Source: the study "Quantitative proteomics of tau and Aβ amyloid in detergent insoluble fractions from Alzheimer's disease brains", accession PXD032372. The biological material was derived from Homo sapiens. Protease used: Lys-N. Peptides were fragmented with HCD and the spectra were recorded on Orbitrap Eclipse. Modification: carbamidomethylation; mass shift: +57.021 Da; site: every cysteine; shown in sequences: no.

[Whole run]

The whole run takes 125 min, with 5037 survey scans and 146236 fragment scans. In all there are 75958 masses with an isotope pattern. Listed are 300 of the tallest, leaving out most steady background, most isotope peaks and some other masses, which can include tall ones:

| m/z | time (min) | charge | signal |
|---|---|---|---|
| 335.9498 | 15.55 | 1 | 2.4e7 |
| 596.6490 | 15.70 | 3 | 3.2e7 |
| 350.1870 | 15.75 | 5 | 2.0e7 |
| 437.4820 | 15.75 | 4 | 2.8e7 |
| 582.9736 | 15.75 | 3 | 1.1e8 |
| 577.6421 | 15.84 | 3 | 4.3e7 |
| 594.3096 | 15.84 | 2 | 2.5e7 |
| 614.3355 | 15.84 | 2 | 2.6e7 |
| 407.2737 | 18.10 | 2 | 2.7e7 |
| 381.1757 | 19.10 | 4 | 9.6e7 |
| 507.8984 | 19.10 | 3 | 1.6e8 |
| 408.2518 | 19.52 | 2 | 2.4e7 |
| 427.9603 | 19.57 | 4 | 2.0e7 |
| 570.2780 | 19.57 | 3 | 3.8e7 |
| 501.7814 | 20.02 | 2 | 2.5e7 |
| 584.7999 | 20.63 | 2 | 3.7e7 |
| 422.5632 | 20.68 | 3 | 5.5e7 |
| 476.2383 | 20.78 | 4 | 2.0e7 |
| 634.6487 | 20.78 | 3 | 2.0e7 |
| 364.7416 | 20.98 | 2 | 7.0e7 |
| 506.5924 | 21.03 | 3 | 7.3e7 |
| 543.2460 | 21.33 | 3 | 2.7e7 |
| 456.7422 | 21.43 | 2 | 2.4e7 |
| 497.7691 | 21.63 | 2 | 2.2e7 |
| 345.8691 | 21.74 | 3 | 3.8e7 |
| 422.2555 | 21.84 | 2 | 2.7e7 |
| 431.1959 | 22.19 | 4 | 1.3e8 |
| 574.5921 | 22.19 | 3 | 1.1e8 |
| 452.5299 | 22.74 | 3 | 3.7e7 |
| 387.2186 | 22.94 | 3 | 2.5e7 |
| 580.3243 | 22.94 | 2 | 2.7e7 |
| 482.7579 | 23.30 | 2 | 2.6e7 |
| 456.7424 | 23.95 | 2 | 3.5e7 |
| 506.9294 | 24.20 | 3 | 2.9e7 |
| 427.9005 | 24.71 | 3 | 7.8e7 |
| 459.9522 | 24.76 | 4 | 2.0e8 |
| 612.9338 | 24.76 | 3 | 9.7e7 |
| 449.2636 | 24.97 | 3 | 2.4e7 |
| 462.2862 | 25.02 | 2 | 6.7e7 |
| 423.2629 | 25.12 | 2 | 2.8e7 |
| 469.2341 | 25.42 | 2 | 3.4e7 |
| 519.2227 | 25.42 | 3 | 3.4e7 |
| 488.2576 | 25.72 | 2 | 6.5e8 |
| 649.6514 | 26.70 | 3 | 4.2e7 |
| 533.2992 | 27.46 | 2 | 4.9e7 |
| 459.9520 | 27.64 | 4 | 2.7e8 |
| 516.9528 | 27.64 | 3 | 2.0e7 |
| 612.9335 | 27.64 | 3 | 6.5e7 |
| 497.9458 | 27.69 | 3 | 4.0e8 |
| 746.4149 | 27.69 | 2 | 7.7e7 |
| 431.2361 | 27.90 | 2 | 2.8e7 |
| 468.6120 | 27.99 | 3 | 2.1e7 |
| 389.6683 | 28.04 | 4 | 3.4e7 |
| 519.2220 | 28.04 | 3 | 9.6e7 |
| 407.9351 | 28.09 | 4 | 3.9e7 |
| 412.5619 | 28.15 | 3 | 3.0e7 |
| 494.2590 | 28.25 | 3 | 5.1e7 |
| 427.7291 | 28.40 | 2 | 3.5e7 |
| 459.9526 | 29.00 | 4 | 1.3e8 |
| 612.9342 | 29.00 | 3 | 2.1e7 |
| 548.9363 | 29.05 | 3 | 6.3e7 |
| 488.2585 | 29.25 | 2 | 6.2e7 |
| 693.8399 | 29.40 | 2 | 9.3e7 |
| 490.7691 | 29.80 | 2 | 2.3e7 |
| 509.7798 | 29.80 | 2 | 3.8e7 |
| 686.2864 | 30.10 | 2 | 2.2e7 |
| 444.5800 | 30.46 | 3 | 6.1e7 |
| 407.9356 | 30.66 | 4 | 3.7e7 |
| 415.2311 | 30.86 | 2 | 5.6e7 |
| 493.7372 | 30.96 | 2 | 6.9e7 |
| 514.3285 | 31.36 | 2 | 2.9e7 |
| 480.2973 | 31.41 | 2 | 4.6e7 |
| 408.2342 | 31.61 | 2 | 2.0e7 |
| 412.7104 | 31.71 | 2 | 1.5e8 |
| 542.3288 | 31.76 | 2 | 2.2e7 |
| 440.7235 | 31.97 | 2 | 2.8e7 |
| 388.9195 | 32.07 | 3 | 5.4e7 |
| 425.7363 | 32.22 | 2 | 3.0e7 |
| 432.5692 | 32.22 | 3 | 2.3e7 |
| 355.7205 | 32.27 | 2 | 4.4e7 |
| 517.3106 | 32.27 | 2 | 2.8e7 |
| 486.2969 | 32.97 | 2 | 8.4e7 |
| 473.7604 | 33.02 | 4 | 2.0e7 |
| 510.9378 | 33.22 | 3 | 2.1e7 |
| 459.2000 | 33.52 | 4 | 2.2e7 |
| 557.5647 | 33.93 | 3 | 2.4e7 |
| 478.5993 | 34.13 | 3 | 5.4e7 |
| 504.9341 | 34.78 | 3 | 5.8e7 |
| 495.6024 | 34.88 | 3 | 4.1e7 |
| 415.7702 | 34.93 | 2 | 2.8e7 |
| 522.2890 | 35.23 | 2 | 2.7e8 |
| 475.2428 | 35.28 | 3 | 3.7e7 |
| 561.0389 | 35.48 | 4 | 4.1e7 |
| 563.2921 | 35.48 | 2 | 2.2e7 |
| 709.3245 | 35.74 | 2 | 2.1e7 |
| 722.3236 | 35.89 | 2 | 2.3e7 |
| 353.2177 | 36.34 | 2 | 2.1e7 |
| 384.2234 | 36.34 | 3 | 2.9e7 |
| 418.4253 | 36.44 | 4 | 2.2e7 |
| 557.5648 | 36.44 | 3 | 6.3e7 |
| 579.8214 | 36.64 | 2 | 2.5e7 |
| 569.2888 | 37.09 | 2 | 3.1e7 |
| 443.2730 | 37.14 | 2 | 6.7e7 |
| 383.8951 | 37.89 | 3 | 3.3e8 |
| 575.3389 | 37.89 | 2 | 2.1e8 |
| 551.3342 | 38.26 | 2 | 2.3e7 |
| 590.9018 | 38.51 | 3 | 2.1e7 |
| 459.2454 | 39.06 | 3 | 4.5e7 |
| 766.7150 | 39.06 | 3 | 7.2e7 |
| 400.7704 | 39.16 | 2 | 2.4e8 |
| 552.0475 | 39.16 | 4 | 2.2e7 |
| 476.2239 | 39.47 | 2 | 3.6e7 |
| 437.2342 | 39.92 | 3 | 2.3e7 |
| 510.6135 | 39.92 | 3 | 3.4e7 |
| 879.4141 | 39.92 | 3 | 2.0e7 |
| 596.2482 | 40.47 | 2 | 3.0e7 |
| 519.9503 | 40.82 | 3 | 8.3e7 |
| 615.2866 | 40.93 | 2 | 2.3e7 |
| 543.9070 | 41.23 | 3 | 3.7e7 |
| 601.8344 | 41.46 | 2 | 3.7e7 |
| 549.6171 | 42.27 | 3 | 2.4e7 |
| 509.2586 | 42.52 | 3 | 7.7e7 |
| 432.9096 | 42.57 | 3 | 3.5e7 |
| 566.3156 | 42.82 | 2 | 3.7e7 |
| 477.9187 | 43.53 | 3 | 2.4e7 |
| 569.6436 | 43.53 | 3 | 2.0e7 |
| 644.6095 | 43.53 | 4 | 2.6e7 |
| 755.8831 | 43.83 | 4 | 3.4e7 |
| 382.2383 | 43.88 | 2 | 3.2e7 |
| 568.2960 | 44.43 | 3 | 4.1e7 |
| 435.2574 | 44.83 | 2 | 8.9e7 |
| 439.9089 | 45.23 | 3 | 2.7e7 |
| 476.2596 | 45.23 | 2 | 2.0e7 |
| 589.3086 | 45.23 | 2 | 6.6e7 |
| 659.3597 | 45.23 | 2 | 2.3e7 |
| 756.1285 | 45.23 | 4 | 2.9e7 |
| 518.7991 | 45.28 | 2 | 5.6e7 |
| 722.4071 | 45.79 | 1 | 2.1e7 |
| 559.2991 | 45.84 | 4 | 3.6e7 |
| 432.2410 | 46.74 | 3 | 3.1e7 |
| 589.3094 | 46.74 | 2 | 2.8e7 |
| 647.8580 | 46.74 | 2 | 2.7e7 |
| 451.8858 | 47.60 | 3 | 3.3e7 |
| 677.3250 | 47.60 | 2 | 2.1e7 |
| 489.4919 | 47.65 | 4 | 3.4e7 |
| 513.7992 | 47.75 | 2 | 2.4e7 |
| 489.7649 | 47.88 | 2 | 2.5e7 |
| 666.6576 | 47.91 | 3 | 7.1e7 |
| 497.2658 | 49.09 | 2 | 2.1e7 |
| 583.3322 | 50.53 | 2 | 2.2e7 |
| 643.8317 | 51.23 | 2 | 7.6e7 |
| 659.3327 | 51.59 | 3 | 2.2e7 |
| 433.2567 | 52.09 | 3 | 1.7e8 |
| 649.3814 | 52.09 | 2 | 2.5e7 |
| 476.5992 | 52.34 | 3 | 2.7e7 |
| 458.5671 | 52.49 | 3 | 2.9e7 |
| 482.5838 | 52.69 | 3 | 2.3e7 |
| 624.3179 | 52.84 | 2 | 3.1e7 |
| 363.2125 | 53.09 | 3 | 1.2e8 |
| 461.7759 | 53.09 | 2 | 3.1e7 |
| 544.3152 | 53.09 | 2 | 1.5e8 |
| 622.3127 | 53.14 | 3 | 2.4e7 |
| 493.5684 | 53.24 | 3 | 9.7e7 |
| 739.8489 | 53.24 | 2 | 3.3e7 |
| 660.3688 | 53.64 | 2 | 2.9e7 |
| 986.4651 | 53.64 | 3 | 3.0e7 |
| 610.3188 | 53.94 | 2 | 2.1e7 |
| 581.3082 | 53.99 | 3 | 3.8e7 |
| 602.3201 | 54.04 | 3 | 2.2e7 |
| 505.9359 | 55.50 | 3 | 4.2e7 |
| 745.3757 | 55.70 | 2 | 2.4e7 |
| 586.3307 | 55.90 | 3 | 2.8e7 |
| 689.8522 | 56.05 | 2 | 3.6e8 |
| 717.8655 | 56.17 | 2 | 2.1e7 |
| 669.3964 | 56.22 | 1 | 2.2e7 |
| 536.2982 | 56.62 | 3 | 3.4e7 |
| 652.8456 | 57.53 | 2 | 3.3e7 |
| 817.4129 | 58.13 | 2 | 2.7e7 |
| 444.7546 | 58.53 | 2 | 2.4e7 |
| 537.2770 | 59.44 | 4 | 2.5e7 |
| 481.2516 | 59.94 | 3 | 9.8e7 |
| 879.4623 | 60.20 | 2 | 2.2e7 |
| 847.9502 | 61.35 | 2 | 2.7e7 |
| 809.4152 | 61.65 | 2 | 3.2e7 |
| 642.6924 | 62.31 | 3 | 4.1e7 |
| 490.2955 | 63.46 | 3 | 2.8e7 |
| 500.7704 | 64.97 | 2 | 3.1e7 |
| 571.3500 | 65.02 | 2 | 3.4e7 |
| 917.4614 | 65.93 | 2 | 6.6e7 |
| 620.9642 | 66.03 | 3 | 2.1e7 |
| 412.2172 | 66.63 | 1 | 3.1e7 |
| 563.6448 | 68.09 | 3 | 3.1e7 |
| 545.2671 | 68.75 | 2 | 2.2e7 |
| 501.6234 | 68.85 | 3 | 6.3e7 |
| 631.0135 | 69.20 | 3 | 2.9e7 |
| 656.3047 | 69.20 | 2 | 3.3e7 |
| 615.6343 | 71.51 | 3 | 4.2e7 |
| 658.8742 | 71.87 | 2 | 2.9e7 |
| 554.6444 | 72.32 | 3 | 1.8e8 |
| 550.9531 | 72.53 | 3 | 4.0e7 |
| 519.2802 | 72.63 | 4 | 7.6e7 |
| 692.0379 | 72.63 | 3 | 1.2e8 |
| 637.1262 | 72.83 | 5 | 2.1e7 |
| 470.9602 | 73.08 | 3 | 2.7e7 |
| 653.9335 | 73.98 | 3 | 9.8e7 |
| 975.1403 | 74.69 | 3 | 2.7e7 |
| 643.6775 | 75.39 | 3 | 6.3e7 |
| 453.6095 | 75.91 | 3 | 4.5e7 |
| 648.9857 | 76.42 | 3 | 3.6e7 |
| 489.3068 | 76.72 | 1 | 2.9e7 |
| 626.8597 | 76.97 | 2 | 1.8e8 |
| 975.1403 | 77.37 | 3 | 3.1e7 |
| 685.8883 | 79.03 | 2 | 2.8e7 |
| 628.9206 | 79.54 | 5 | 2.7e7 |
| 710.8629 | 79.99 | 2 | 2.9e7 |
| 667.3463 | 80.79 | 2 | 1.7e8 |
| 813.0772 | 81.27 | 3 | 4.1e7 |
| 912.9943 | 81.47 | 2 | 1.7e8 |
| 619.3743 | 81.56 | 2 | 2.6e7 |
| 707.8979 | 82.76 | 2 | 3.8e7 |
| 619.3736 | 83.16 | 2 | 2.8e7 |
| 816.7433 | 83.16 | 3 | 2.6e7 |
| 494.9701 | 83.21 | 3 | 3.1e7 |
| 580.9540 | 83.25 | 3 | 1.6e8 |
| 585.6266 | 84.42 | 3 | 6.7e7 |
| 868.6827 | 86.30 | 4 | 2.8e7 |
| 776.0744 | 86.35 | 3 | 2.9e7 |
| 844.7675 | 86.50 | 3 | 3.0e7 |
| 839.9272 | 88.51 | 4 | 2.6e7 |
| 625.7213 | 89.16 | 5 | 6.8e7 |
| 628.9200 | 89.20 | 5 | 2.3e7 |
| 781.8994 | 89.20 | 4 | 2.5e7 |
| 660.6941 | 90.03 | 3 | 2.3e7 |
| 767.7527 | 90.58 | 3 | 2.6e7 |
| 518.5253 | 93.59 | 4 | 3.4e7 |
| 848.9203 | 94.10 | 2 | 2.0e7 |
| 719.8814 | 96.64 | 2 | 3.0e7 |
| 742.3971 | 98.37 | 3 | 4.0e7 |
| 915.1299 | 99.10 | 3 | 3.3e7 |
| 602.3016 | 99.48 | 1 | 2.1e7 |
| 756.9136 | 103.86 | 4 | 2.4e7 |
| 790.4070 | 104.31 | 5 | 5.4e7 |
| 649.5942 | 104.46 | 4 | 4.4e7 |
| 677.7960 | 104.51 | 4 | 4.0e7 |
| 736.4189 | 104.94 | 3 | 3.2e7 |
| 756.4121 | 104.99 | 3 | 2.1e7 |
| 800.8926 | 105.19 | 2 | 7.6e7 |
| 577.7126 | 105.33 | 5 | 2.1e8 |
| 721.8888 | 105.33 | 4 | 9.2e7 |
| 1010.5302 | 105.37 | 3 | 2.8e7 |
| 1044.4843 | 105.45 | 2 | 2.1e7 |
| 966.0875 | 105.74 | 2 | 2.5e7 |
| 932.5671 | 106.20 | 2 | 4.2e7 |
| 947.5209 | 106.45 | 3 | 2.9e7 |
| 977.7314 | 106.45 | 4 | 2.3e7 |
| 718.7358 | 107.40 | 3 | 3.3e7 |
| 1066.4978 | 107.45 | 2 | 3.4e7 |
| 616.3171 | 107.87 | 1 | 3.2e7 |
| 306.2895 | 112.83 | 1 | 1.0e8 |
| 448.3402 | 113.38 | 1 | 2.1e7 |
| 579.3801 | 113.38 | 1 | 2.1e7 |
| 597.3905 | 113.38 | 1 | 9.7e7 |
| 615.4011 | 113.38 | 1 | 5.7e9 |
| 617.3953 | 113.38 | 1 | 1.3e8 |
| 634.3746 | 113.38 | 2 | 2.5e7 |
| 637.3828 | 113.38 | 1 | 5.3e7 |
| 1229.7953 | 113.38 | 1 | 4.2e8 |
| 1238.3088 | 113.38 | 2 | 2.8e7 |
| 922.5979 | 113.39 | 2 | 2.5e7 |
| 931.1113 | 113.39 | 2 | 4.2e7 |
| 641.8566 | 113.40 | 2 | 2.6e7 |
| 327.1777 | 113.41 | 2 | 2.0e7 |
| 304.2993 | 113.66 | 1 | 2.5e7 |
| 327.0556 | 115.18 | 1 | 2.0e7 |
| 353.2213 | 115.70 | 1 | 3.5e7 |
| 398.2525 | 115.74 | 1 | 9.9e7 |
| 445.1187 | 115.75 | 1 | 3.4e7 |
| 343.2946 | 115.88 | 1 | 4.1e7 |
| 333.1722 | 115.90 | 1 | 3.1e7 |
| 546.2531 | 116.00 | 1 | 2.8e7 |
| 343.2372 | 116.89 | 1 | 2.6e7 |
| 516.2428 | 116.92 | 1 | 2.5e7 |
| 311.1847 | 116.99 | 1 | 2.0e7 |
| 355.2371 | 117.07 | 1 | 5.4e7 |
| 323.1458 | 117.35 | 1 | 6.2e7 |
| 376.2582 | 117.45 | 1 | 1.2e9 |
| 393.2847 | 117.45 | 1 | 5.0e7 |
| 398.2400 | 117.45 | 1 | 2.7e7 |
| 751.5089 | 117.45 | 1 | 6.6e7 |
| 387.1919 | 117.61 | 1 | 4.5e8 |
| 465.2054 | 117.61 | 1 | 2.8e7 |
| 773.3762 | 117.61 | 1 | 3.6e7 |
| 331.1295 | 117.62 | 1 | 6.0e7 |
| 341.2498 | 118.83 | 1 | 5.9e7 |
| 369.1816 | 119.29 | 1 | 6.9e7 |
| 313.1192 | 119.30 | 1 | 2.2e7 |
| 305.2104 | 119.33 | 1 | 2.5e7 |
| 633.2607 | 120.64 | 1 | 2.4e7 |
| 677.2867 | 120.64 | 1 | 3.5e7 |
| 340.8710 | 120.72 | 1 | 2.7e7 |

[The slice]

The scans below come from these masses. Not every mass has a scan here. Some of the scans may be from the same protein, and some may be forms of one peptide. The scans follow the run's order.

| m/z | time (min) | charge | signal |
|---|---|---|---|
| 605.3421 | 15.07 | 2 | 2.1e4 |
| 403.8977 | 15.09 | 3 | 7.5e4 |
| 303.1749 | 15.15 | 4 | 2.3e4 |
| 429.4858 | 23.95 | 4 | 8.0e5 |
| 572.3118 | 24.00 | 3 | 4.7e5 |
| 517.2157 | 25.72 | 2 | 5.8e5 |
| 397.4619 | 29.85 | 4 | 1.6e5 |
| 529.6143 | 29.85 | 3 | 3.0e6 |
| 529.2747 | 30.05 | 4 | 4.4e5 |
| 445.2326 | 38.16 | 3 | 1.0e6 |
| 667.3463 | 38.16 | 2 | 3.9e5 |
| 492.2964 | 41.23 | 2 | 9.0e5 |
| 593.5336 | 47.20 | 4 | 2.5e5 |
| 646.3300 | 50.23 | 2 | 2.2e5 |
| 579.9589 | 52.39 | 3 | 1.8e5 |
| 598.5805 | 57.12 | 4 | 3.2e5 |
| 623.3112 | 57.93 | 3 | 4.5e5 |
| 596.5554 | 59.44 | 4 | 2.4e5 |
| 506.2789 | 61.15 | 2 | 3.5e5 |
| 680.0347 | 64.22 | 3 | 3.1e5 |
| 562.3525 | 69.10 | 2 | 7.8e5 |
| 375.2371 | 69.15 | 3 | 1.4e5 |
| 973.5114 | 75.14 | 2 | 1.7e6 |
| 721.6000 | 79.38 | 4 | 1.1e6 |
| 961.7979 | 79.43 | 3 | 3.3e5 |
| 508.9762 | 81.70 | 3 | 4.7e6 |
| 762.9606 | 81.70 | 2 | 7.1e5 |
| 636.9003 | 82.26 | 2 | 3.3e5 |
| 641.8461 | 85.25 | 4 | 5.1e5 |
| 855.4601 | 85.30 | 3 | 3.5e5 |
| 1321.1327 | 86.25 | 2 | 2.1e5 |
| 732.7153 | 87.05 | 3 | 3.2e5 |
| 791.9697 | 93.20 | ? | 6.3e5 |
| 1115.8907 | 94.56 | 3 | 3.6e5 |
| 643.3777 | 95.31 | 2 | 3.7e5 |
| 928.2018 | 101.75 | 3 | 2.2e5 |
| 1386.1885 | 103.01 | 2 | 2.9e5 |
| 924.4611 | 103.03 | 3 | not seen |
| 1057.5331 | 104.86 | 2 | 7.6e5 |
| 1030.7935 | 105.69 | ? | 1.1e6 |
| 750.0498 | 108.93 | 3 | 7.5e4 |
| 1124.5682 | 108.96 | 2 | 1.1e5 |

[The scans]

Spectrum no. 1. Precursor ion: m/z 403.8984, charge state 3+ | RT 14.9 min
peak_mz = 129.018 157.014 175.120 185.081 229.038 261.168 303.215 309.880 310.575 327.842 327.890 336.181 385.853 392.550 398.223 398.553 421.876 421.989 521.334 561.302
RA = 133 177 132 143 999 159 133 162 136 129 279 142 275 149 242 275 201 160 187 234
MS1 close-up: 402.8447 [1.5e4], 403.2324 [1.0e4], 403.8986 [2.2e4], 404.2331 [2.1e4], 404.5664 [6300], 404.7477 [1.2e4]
Fragment matches:
175.120 y1
261.168 b4++
303.215 y2
336.181 y5-H2O++
398.223 precursor-NH3+++
521.334 b4
561.302 y4
Candidate sequences:
1. KRVHQEEKR - high

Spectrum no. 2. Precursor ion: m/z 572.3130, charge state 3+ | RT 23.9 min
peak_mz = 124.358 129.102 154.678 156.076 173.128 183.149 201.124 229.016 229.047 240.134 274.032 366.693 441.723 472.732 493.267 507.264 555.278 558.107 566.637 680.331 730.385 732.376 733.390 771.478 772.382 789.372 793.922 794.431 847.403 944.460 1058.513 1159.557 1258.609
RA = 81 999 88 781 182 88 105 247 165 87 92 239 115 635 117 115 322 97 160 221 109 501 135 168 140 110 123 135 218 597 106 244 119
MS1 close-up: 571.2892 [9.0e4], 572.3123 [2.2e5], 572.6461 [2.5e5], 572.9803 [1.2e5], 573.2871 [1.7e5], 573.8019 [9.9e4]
Fragment matches:
129.102 b2++
156.076 y1
173.128 internal VT-CO
201.124 internal VT
366.693 y6++
472.732 y8++
566.637 precursor-NH3+++
680.331 y12++
732.376 y6
771.478 b7
793.922 y14++
847.403 y7
944.460 y8
1058.513 y9
1159.557 y10
1258.609 y11
Candidate sequences:
1. KKVTVTNPDTGRYVH - high

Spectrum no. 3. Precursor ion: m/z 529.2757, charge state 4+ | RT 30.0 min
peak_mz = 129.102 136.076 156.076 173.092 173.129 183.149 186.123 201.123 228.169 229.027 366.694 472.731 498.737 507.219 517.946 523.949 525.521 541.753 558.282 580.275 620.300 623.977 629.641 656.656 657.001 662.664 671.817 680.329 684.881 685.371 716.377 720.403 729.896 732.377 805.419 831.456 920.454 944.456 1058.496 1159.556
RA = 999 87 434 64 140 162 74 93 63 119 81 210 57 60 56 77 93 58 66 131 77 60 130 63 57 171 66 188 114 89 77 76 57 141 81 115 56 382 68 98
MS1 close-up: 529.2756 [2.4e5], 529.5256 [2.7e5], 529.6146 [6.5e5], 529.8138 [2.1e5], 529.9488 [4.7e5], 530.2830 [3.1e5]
Fragment matches:
136.076 imm. Y
156.076 y1
228.169 b2
507.219 y4
620.300 y5
629.641 y16+++
662.664 y17+++
805.419 y7
920.454 y8
Candidate sequences:
1. KVLYRPDGQHDGKLYSTH - fairly high

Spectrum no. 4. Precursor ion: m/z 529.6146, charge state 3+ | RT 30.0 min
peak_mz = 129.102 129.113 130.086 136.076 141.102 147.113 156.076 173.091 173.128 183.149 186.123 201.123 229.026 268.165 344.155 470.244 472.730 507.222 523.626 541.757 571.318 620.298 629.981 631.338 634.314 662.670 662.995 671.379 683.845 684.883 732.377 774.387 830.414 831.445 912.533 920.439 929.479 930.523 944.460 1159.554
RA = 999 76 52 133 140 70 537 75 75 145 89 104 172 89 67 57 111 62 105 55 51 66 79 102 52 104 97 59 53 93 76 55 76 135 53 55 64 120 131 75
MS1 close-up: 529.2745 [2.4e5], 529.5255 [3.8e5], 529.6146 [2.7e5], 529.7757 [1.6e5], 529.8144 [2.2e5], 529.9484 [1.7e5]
Compared with scan 2, the neutral mass is about 128.10 Da lighter. Shared peaks include scan 2's y1, y6, y8, y8++ and y10.
Fragment matches:
129.113 imm. R
136.076 imm. Y
156.076 y1
470.244 b9-NH3++
472.730 y8++
631.338 y5
732.377 y6
944.460 y8
1159.554 y10
Candidate sequences:
1. KVTVTNPDTGRYVH - fairly high

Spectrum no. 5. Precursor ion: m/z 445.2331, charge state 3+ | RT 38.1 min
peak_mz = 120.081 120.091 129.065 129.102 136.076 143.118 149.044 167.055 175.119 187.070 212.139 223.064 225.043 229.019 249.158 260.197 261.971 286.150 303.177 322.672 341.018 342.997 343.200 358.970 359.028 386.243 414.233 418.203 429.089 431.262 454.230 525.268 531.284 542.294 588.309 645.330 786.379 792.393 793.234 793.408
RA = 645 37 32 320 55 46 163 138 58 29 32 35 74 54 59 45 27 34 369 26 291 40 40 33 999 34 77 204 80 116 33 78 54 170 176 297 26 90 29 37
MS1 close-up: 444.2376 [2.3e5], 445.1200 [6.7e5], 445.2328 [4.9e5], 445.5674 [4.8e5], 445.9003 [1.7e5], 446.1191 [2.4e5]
Fragment matches:
120.081 imm. F
175.119 y1
187.070 internal DA
286.150 y2-NH3
303.177 y2
343.200 b3
414.233 b4
418.203 y3
525.268 b5-NH3
531.284 y4
542.294 b5
588.309 y5
645.330 y6
786.379 b8-NH3
792.393 y7
Candidate sequences:
1. KVDAQFGGIDQR - high

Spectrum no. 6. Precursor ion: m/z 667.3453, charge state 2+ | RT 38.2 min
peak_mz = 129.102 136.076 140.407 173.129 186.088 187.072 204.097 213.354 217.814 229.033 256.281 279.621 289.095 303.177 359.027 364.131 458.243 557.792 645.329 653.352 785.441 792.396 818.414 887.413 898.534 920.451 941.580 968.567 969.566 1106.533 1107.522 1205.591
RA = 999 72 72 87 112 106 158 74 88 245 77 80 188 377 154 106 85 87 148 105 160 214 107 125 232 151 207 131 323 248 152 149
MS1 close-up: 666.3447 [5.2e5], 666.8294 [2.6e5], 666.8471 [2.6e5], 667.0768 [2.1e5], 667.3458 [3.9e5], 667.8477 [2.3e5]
Same neutral mass as scan 5, at another charge and at about the same time. Recurring here: that scan's y2, y6 and y7.
Fragment matches:
303.177 y2
645.329 y6
792.396 y7
920.451 y8
1106.533 y10
1205.591 y11
Candidate sequences:
1. KVDAQFGGIDQR - high

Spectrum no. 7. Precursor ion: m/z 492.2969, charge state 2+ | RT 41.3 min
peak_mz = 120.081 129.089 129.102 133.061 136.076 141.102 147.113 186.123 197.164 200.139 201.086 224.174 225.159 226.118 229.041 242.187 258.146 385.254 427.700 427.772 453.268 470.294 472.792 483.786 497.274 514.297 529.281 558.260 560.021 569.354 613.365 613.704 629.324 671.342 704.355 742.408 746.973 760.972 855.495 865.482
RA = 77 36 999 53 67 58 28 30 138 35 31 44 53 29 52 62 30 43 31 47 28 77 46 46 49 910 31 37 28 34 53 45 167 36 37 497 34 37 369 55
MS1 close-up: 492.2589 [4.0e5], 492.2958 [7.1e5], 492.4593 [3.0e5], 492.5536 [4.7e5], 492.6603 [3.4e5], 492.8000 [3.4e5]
Fragment matches:
224.174 b2-H2O
225.159 b2-NH3
242.187 b2
453.268 b4-NH3
470.294 b4
483.786 precursor-NH3++
497.274 y4-NH3
514.297 y4
629.324 y5
742.408 y6
855.495 y7
Candidate sequences:
1. KLLDPIRE - high

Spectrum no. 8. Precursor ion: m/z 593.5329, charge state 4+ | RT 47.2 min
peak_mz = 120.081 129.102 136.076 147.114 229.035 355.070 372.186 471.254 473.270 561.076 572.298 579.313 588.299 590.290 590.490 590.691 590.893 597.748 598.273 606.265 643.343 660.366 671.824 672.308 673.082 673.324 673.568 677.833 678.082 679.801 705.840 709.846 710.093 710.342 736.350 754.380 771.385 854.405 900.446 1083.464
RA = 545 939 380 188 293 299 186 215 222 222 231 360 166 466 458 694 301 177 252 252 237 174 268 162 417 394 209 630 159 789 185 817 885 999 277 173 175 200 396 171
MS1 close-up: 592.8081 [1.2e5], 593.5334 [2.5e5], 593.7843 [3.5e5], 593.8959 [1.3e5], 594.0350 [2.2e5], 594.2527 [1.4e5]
Fragment matches:
120.081 imm. F
129.102 y1-H2O
147.114 y1
372.186 b3
471.254 b4
473.270 y5
572.298 b5
588.299 y6
597.748 y11-NH3++
606.265 y11++
643.343 b6
679.801 y12++
736.350 y13++
754.380 b7-NH3
771.385 b7
854.405 y8
900.446 b8
1083.464 y10
Candidate sequences:
1. KDQVTAQEIFQDNHEDGPTAK - high

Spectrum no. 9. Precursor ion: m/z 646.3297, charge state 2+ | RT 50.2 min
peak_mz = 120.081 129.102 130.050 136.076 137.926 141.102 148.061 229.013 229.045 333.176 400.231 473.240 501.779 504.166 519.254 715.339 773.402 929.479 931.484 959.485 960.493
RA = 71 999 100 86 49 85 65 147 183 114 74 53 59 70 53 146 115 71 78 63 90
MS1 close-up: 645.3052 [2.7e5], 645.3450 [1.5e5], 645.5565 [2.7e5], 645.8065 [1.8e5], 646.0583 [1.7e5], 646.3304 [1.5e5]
Fragment matches:
333.176 y3
519.254 y4
773.402 b7
931.484 a8
959.485 b8
Candidate sequences:
1. KTILSDDWKDA - low

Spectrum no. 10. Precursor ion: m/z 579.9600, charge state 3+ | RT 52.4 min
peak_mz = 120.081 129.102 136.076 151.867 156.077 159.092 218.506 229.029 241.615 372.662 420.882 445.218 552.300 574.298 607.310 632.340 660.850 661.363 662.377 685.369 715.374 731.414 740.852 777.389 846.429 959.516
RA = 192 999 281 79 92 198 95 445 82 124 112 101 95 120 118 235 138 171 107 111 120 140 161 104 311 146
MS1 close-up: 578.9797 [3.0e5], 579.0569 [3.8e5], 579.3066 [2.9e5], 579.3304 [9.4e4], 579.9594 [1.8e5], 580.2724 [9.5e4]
Fragment matches:
136.076 imm. Y
632.340 y5
731.414 y6
846.429 y7
959.516 y8
Candidate sequences:
1. KDDEKYLDVIRETN - fairly high

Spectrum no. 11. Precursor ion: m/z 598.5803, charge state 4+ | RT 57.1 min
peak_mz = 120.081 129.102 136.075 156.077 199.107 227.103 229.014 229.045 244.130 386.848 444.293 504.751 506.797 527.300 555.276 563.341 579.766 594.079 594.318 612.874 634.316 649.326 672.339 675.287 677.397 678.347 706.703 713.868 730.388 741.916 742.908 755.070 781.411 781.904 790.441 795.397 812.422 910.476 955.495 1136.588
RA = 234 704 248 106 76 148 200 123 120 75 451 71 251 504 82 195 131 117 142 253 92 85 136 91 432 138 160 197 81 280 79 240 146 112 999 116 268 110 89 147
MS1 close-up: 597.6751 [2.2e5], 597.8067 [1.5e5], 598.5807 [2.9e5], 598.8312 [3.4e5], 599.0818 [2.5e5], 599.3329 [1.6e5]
Fragment matches:
199.107 internal EP-CO
227.103 internal EP
444.293 y4
506.797 y9++
527.300 y14+++
563.341 y10++
594.079 precursor-H2O++++
594.318 precursor-NH3++++
612.874 y11++
677.397 y12++
741.916 y13++
755.070 y21+++
790.441 y14++
795.397 b8-NH3
812.422 b8
955.495 y17++
Candidate sequences:
1. KGPAKNSEPEEVIPSRLDIRVG - fairly high

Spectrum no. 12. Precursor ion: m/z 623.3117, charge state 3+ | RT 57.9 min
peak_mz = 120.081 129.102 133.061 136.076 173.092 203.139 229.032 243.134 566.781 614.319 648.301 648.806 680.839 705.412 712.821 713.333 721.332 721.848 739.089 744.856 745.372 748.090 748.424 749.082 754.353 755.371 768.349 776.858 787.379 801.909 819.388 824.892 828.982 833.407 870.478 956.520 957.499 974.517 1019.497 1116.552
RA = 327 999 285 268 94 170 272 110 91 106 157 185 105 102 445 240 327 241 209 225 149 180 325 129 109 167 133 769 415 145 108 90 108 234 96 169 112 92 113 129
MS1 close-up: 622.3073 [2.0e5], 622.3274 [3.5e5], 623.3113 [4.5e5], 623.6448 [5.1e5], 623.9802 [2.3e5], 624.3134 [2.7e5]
Fragment matches:
136.076 imm. Y
203.139 y2
566.781 b9++
648.301 b10++
648.806 y10++
712.821 b11++
754.353 y12-H2O++
768.349 b12-NH3++
776.858 b12++
824.892 b13-NH3++
833.407 b13++
Candidate sequences:
1. KTLNDM(+15.99)RQEYEQLIA - fairly high

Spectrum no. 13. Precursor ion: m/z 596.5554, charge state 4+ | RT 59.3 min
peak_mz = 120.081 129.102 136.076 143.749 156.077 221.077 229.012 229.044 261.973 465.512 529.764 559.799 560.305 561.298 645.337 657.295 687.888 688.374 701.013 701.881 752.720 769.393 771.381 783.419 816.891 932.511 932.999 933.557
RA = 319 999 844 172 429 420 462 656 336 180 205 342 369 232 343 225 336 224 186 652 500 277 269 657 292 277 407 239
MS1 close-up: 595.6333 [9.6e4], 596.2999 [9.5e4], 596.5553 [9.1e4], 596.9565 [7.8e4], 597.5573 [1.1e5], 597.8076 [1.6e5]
Fragment matches:
120.081 imm. F
136.076 imm. Y
221.077 y2
559.799 b9++
560.305 b14+++
645.337 b11++
701.881 b12++
783.419 b13++
932.511 b16++
Candidate sequences:
1. KRRFVSQTN(+0.98)GNLYIANVEASD - medium
2. KRRFVSQTNGN(+0.98)LYIANVEASD - very low
The site of the modification is ambiguous.

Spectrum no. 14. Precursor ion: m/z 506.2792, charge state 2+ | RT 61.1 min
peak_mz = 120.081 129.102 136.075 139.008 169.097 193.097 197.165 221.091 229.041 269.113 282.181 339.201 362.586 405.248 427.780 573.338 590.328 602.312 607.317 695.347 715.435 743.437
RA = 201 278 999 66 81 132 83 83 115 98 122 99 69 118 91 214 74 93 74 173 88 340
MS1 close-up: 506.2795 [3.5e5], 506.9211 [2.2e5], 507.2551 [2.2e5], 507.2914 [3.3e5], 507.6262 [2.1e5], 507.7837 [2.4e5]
Fragment matches:
136.075 imm. Y
169.097 internal PA
193.097 internal GY-CO
221.091 internal GY
269.113 y2
282.181 internal LPA
339.201 internal PALG
405.248 b3
573.338 b5
743.437 b7
Candidate sequences:
1. KYLPALGYS - fairly high

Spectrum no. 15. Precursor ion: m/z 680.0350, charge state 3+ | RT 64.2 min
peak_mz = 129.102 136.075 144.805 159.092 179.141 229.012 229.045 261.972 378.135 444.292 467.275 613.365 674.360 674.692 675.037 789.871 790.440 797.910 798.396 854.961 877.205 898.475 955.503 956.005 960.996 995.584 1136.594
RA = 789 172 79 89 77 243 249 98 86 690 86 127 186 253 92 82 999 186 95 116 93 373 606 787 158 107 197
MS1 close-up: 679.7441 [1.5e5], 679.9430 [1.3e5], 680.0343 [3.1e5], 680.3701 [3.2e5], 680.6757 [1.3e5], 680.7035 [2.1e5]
Against scan 11, this peptide measures about 353.21 Da lighter. Shared peaks include that scan's y4, y14++ and y17++.
Fragment matches:
444.292 y4
674.360 precursor-NH3+++
674.692 precursor-NH3+++ 13C
790.440 y14++
797.910 b14++
854.961 y15++
898.475 y16++
955.503 y17++
956.005 y17++ 13C
Candidate sequences:
1. KNSEPEEVIPSRLDIRVG - fairly high

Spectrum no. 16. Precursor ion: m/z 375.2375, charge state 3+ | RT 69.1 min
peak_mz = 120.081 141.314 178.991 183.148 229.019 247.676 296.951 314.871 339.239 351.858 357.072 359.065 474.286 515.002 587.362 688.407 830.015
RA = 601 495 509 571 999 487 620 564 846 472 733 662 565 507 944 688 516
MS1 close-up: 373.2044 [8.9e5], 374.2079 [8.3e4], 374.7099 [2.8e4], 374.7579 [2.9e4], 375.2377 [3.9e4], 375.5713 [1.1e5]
Fragment matches:
339.239 b3
474.286 y3
587.362 y4
688.407 y5
Candidate sequences:
1. KPIPTIRWL - high

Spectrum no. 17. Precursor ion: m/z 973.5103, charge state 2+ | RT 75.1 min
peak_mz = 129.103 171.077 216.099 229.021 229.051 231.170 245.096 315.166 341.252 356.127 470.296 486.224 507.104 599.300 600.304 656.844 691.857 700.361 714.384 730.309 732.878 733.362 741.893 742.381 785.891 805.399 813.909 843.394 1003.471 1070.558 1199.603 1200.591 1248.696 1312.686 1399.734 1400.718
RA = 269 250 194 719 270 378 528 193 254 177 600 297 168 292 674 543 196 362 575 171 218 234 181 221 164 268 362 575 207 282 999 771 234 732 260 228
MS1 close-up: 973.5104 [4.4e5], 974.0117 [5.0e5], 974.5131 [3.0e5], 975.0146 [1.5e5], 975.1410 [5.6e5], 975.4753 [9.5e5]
Fragment matches:
216.099 internal SGA
231.170 y2
245.096 internal PM(+15.99)
315.166 internal SGAV
341.252 b3
470.296 b4
599.300 internal PSTAEI
600.304 b11++
656.844 b12++
691.857 b13-NH3++
700.361 b13++
714.384 b6
742.381 b14-NH3++
785.891 b15-NH3++
813.909 b16-H2O++
1070.558 b10
1199.603 b11
1312.686 b12
1399.734 b13
Candidate sequences:
1. KVLEPM(+15.99)PSTAEISTSGAVL - fairly high

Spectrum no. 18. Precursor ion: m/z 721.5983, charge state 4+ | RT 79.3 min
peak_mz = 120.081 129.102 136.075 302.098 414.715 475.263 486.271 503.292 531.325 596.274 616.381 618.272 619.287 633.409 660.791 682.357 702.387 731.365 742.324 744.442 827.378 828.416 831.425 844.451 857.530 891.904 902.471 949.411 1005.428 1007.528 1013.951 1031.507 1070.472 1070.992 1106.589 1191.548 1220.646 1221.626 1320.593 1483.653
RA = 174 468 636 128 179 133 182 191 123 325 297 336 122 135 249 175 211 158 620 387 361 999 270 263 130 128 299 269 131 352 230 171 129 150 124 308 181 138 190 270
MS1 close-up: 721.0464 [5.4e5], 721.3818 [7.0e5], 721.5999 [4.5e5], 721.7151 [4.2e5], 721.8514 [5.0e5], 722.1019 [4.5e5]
Fragment matches:
120.081 imm. F
136.075 imm. Y
302.098 internal DEG
475.263 y4
486.271 b4-NH3
503.292 b4
596.274 y10++
616.381 b5
660.791 y11++
702.387 y6
742.324 y12++
744.442 b6
827.378 y14++
831.425 y7
857.530 b7
891.904 y15++
902.471 y8
949.411 y16++
1005.428 y17-NH3++
1013.951 y17++
1031.507 y9
1070.472 y18++
1191.548 y10
1320.593 y11
1483.653 y12
Candidate sequences:
1. KIFNIQLEDEGIYECEAENIRGKD - high

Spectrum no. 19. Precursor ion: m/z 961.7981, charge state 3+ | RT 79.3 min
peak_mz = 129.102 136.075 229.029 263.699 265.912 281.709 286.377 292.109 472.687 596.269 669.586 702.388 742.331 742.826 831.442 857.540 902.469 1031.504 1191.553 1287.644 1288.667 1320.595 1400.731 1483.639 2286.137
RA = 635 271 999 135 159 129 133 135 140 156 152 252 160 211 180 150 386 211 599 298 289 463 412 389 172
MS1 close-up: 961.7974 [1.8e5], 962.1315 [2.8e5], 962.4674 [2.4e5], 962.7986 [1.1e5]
The same neutral mass as scan 18, at another charge and at about the same time. Recurring here: scan 18's y7, y8, y9, y10, y10++, y11, y12 and y12++.
Fragment matches:
136.075 imm. Y
596.269 y10++
702.388 y6
742.331 y12++
742.826 y12++ 13C
831.442 y7
857.540 b7
902.469 y8
1031.504 y9
1191.553 y10
1287.644 b11
1320.595 y11
1400.731 b12
1483.639 y12
Candidate sequences:
1. KIFNIQLEDEGIYECEAENIRGKD - fairly high

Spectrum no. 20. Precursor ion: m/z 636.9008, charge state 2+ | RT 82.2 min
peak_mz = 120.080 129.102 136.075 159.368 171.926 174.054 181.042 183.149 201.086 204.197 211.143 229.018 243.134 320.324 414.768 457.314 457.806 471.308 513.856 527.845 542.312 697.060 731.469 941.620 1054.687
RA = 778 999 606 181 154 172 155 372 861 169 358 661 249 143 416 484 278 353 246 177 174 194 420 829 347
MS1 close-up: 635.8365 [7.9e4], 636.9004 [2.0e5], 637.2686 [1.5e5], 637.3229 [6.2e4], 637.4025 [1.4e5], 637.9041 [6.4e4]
Fragment matches:
120.080 imm. F
183.149 internal PL-CO
201.086 y2-H2O
211.143 internal PL
414.768 b7++
471.308 b8++
527.845 b9++
542.312 y5
731.469 b6
941.620 b8
1054.687 b9
Candidate sequences:
1. KIKTLFPLIEA - fairly high

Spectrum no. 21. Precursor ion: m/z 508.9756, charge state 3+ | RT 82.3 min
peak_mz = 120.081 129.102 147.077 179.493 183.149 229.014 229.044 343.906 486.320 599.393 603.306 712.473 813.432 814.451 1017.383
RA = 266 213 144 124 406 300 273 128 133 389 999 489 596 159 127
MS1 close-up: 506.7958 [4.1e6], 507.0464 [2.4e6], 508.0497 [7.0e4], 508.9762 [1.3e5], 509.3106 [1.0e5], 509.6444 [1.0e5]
Fragment matches:
120.081 imm. F
599.393 b5
603.306 y5
712.473 b6
813.432 y7
Candidate sequences:
1. KFIPLIPIPERTT - fairly high

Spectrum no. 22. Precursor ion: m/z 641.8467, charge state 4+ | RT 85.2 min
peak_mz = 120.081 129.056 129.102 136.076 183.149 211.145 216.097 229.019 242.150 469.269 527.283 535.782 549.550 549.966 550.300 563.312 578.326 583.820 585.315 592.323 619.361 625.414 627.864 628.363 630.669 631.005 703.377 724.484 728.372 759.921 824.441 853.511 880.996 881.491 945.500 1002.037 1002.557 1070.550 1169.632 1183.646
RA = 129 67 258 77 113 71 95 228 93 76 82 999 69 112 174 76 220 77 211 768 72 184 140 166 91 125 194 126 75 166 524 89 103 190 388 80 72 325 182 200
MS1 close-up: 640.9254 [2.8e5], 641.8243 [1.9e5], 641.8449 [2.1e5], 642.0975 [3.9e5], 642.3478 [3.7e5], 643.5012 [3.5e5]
Fragment matches:
549.966 b14+++
550.300 b14+++ 13C
630.669 b16+++
631.005 b16+++ 13C
703.377 b12++
759.921 b13++
824.441 b14++
880.996 b15++
881.491 b15++ 13C
945.500 b16++
1002.037 b17++
Candidate sequences:
1. KEVTQLRHGVQELEIELQSQLS - fairly high

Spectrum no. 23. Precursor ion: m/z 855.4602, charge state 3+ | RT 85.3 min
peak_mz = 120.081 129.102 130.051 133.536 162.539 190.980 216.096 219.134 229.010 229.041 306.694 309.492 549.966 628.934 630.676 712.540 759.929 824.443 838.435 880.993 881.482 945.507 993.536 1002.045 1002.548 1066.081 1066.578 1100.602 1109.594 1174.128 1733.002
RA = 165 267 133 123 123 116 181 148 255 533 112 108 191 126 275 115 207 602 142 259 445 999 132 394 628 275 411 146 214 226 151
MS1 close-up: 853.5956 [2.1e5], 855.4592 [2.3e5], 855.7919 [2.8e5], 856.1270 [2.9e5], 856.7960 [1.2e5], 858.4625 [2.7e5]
Same neutral mass as scan 22, in a different charge state and at about the same time. Recurring here: that scan's b13++, b14++, b15++, b16++ and b17++.
Fragment matches:
216.096 internal QS
219.134 y2
759.929 b13++
824.443 b14++
880.993 b15++
945.507 b16++
993.536 b17-NH3++
1002.045 b17++
1002.548 b17++ 13C
1066.081 b18++
1066.578 b18++ 13C
1109.594 b19++
Candidate sequences:
1. KEVTQLRHGVQELEIELQSQLS - fairly high

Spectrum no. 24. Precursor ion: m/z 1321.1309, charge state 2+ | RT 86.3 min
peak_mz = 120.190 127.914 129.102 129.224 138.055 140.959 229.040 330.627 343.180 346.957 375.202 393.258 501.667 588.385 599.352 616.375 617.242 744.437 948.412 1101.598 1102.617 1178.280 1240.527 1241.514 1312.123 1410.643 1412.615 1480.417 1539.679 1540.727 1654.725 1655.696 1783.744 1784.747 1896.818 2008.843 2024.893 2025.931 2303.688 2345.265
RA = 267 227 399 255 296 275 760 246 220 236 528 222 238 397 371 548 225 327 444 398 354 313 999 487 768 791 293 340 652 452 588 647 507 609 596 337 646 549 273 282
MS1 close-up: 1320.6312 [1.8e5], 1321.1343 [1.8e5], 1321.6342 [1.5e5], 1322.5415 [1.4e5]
Fragment matches:
375.202 internal IFN
588.385 a5
599.352 b5-NH3
616.375 b5
744.437 b6
948.412 y8
1101.598 b9
1240.527 y10
1312.123 precursor-NH3++
1410.643 y12
1539.679 y13
1654.725 y14
1783.744 y15
1784.747 y15 13C
1896.818 y16
2024.893 y17
Candidate sequences:
1. KIFNIQLEDEGIYECEAENIRG with an M+1 precursor - fairly high

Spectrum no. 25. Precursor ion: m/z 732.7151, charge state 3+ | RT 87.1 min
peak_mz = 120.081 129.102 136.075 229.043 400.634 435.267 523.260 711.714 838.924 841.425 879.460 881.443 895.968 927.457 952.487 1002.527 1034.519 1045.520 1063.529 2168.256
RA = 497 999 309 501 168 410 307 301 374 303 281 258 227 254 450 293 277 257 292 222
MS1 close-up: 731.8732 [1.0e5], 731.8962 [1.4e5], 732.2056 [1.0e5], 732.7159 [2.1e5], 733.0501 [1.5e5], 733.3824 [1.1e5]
Fragment matches:
120.081 imm. F
435.267 y3
879.460 y7
881.443 b15++
927.457 y15++
1002.527 y17-CH4SO++
1034.519 y17++
Candidate sequences:
1. KTLLDIDNTRM(+15.99)TLDDFRI - low

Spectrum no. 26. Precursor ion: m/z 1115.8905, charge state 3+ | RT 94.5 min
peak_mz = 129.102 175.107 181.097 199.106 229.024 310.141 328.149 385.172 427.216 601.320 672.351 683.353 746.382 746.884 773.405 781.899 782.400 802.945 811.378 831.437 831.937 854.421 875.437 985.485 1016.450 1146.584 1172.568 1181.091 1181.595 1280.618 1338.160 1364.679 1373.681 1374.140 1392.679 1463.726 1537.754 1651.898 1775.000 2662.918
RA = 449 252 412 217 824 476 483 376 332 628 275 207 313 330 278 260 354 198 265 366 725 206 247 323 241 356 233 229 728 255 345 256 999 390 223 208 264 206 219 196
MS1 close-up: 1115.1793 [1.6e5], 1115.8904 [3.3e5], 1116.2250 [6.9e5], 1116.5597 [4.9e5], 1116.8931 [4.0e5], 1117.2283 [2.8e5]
Fragment matches:
175.107 y2
310.141 internal PTE-H2O
328.149 internal PTE
385.172 internal APSE
427.216 internal PTEV
601.320 y6
672.351 y7
746.382 b14++
746.884 b14++ 13C
781.899 b15++
782.400 b15++ 13C
831.437 b16++
831.937 b16++ 13C
875.437 b8
985.485 y10
1172.568 b23-NH3++
1181.091 b23++
1364.679 b27-NH3++
1392.679 b13
1463.726 b29-NH3++
Candidate sequences:
1. KAFNNKGDGPYSLVAVINSAQDAPSEAPTEVGV - fairly high

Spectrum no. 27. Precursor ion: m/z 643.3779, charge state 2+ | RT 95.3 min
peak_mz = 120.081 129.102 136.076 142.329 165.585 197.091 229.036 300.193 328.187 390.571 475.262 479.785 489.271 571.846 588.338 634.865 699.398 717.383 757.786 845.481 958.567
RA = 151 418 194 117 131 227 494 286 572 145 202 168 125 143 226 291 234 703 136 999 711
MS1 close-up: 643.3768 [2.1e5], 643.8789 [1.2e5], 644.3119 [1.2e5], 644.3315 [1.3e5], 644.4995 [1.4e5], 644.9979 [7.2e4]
Fragment matches:
197.091 b2-H2O
300.193 a3
328.187 b3
475.262 y4
479.785 y8++
571.846 y10++
588.338 y5
634.865 precursor-NH3++
717.383 y6
845.481 y7
958.567 y8
Candidate sequences:
1. (+42.01)-TAIIKEIVSRN - high

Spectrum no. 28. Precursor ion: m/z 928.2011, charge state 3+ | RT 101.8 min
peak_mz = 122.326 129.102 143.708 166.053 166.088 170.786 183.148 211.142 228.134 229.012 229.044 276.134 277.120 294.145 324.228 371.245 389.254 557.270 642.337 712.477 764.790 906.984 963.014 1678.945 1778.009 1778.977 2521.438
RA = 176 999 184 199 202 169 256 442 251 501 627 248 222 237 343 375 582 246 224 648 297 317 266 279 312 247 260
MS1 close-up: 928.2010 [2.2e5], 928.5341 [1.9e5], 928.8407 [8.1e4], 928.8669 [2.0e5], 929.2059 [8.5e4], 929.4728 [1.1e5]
Fragment matches:
166.088 y1
276.134 y2-H2O
277.120 y2-NH3
294.145 y2
324.228 internal IPL
371.245 b3-H2O
389.254 b3
712.477 b6
Candidate sequences:
1. KFIPLIPIPERTTKPYPADIVVQF - low

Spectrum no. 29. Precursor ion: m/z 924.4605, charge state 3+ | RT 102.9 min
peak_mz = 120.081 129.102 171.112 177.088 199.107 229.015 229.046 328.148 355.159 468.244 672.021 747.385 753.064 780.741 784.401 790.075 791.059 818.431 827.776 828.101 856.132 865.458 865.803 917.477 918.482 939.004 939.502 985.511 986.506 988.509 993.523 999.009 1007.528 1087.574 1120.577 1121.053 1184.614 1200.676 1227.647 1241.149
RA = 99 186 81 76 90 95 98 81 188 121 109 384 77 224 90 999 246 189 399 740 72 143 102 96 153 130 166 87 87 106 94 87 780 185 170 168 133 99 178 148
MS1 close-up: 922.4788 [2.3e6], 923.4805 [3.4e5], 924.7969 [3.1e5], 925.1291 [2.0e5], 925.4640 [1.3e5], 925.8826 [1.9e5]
Fragment matches:
917.477 b9
988.509 b10
1087.574 b11
1200.676 b12
Candidate sequences:
1. KGDGPYSLVAVINSAQDAPSEAPTEVGV - low

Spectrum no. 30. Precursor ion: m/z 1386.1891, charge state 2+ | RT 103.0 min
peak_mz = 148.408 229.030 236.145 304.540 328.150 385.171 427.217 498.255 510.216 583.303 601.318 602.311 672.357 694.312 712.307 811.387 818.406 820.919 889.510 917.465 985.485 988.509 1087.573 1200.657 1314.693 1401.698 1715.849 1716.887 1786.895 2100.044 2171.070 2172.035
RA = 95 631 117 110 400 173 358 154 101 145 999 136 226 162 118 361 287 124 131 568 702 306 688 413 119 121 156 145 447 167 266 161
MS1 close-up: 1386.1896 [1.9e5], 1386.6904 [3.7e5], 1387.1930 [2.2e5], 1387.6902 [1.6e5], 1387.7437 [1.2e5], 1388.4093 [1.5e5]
Relative to scan 26, the neutral mass is about 574.29 Da lighter. Recurring here: scan 26's y6, y7 and y10. Moved by the same mass: scan 26's b13 to 818.406 (b8 here).
Fragment matches:
328.150 internal PTE
385.171 internal APSE
427.217 internal PTEV
583.303 y6-H2O
601.318 y6
672.357 y7
818.406 b8
917.465 b9
985.485 y10
988.509 b10
1087.573 b11
1200.657 b12
1314.693 b13
1715.849 b17
1786.895 b18
2100.044 b21
2171.070 b22
Candidate sequences:
1. KGDGPYSLVAVINSAQDAPSEAPTEVGV - fairly high

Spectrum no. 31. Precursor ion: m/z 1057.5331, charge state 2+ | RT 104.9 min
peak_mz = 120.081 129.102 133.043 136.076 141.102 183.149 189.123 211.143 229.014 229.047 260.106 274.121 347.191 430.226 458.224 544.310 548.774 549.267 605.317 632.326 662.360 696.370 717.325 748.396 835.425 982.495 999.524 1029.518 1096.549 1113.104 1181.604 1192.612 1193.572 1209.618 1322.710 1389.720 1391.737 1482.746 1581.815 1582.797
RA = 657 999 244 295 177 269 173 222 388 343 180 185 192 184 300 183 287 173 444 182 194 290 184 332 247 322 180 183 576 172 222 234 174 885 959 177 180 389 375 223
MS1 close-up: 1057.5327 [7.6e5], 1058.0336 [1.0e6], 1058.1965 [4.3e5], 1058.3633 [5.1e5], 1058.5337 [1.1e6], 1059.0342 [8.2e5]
Fragment matches:
120.081 imm. F
133.043 imm. C(cam)
189.123 y2
260.106 internal CV
274.121 internal LC
347.191 y4
458.224 y5-H2O
544.310 b5
548.774 b10++
605.317 b11++
632.326 y7
748.396 b7
835.425 b8
982.495 b9
1096.549 b10
1192.612 b11-NH3
1209.618 b11
1322.710 b12
1482.746 b13
1581.815 b14
Candidate sequences:
1. KSVTQGFSFNILCVGETGIG - high

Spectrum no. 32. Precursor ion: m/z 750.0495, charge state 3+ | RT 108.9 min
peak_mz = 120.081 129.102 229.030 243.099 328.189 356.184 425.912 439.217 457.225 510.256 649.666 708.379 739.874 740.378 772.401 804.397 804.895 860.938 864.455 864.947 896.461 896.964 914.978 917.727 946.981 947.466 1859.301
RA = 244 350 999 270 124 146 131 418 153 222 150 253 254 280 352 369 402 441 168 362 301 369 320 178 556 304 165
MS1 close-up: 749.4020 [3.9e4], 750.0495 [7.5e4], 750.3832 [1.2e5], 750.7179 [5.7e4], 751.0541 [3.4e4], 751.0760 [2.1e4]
Fragment matches:
120.081 imm. F
243.099 b2
328.189 a3
356.184 b3
439.217 b4-H2O
457.225 b4
510.256 b5-H2O
739.874 y13++
740.378 y13++ 13C
772.401 y14-CH4SO++
804.397 y14++
804.895 y14++ 13C
860.938 y15++
864.455 y16-CH4SO++
896.461 y16++
896.964 y16++ 13C
914.978 y17-CH4SO++
946.981 y17++
Candidate sequences:
1. (+42.01)-AELTALESLIEM(+15.99)GFPRGRAE - fairly high

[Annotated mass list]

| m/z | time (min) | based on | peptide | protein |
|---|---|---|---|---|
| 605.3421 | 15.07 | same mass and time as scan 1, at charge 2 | KRVHQEEKR | SEPTIN8 |
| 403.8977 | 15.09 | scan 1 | KRVHQEEKR | SEPTIN8 |
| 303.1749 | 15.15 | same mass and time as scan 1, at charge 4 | KRVHQEEKR | SEPTIN8 |
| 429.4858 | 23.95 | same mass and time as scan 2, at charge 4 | KKVTVTNPDTGRYVH | CNTN1 |
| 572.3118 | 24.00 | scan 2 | KKVTVTNPDTGRYVH | CNTN1 |
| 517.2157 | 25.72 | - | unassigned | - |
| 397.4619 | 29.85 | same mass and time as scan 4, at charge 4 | KVTVTNPDTGRYVH | CNTN1 |
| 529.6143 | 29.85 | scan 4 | KVTVTNPDTGRYVH | CNTN1 |
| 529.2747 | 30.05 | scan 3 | KVLYRPDGQHDGKLYSTH | CNTN1 |
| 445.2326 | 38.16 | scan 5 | KVDAQFGGIDQR | YARS1 |
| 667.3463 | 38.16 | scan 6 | KVDAQFGGIDQR | YARS1 |
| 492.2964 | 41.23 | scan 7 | KLLDPIRE | YARS1 |
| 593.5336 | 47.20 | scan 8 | KDQVTAQEIFQDNHEDGPTAK | XRCC5 |
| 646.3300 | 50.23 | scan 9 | KTILSDDWKDA (uncertain) | CNTN1, if the peptide is right |
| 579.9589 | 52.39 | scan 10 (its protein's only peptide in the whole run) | KDDEKYLDVIRETN | MTM1 (rests on one peptide) |
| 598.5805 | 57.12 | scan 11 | KGPAKNSEPEEVIPSRLDIRVG | YARS1 |
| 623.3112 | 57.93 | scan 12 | KTLNDM(+15.99)RQEYEQLIA | KRT9 (or a close relative), a contaminant |
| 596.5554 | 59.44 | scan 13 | KRRFVSQTN(+0.98)GNLYIANVEASD (site uncertain) | CNTN1 |
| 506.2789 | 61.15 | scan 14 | KYLPALGYS | YARS1 |
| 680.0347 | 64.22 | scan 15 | KNSEPEEVIPSRLDIRVG | YARS1 |
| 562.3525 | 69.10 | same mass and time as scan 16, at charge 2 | KPIPTIRWL | CNTN1 |
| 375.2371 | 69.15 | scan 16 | KPIPTIRWL | CNTN1 |
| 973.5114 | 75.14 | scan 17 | KVLEPM(+15.99)PSTAEISTSGAVL | CNTN1 |
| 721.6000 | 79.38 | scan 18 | KIFNIQLEDEGIYECEAENIRGKD | CNTN1 |
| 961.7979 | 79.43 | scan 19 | KIFNIQLEDEGIYECEAENIRGKD | CNTN1 |
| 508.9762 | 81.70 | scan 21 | KFIPLIPIPERTT | CNTN1 |
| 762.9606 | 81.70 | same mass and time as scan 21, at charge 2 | KFIPLIPIPERTT | CNTN1 |
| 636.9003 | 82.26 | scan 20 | KIKTLFPLIEA | XRCC5 |
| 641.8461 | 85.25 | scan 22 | KEVTQLRHGVQELEIELQSQLS | KRT9 (or a close relative), a contaminant |
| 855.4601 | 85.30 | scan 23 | KEVTQLRHGVQELEIELQSQLS | KRT9 (or a close relative), a contaminant |
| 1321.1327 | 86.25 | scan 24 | KIFNIQLEDEGIYECEAENIRG with an M+1 precursor | CNTN1 |
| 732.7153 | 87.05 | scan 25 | KTLLDIDNTRM(+15.99)TLDDFRI (uncertain) | KRT9 (or a close relative), a contaminant, if the peptide is right |
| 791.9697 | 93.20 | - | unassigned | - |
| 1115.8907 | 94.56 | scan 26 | KAFNNKGDGPYSLVAVINSAQDAPSEAPTEVGV | CNTN1 |
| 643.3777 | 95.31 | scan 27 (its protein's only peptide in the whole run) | (+42.01)-TAIIKEIVSRN | PTEN (rests on one peptide) |
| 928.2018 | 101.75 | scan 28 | KFIPLIPIPERTTKPYPADIVVQF (uncertain) | CNTN1, if the peptide is right |
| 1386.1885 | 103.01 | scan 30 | KGDGPYSLVAVINSAQDAPSEAPTEVGV | CNTN1 |
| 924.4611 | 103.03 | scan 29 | KGDGPYSLVAVINSAQDAPSEAPTEVGV (uncertain) | CNTN1, if the peptide is right |
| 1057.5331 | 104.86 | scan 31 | KSVTQGFSFNILCVGETGIG | SEPTIN8 |
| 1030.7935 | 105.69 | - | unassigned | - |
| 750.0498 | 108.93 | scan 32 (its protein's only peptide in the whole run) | (+42.01)-AELTALESLIEM(+15.99)GFPRGRAE | UBXN1 (rests on one peptide) |
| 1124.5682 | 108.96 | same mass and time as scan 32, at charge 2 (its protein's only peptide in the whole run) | (+42.01)-AELTALESLIEM(+15.99)GFPRGRAE | UBXN1 (rests on one peptide) |

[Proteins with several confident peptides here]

- Scans 1 and 31: 2 peptides of Septin-8 (SEPTIN8, Q92599). These scans cover residues 37-56 and 374-382 of its 483 residues.
- Scans 2, 3, 4, 13, 16, 17, 18, 19, 21, 24, 26 and 30: 11 peptides of Contactin-1 (CNTN1, Q12860). These scans cover residues 185-205, 225-237, 277-319, 357-365, 755-769, 785-817 and 941-958 of its 1018 residues. Scans 9, 28 and 29 may belong here too.
- Scans 5, 6, 7, 11, 14 and 15: 5 peptides of Tyrosine--tRNA ligase, cytoplasmic (YARS1, P54577). These scans cover residues 178-189, 197-205, 319-326 and 352-373 of its 528 residues.
- Scans 8 and 20: 2 peptides of X-ray repair cross-complementing protein 5 (XRCC5, P13010). These scans cover residues 532-542 and 545-565 of its 732 residues.
- Scans 12, 22 and 23: 2 peptides of Keratin, type I cytoskeletal 9 (KRT9, P35527), a common contaminant. These scans cover residues 321-335 and 368-389 of its 623 residues. Scan 25 may belong here too.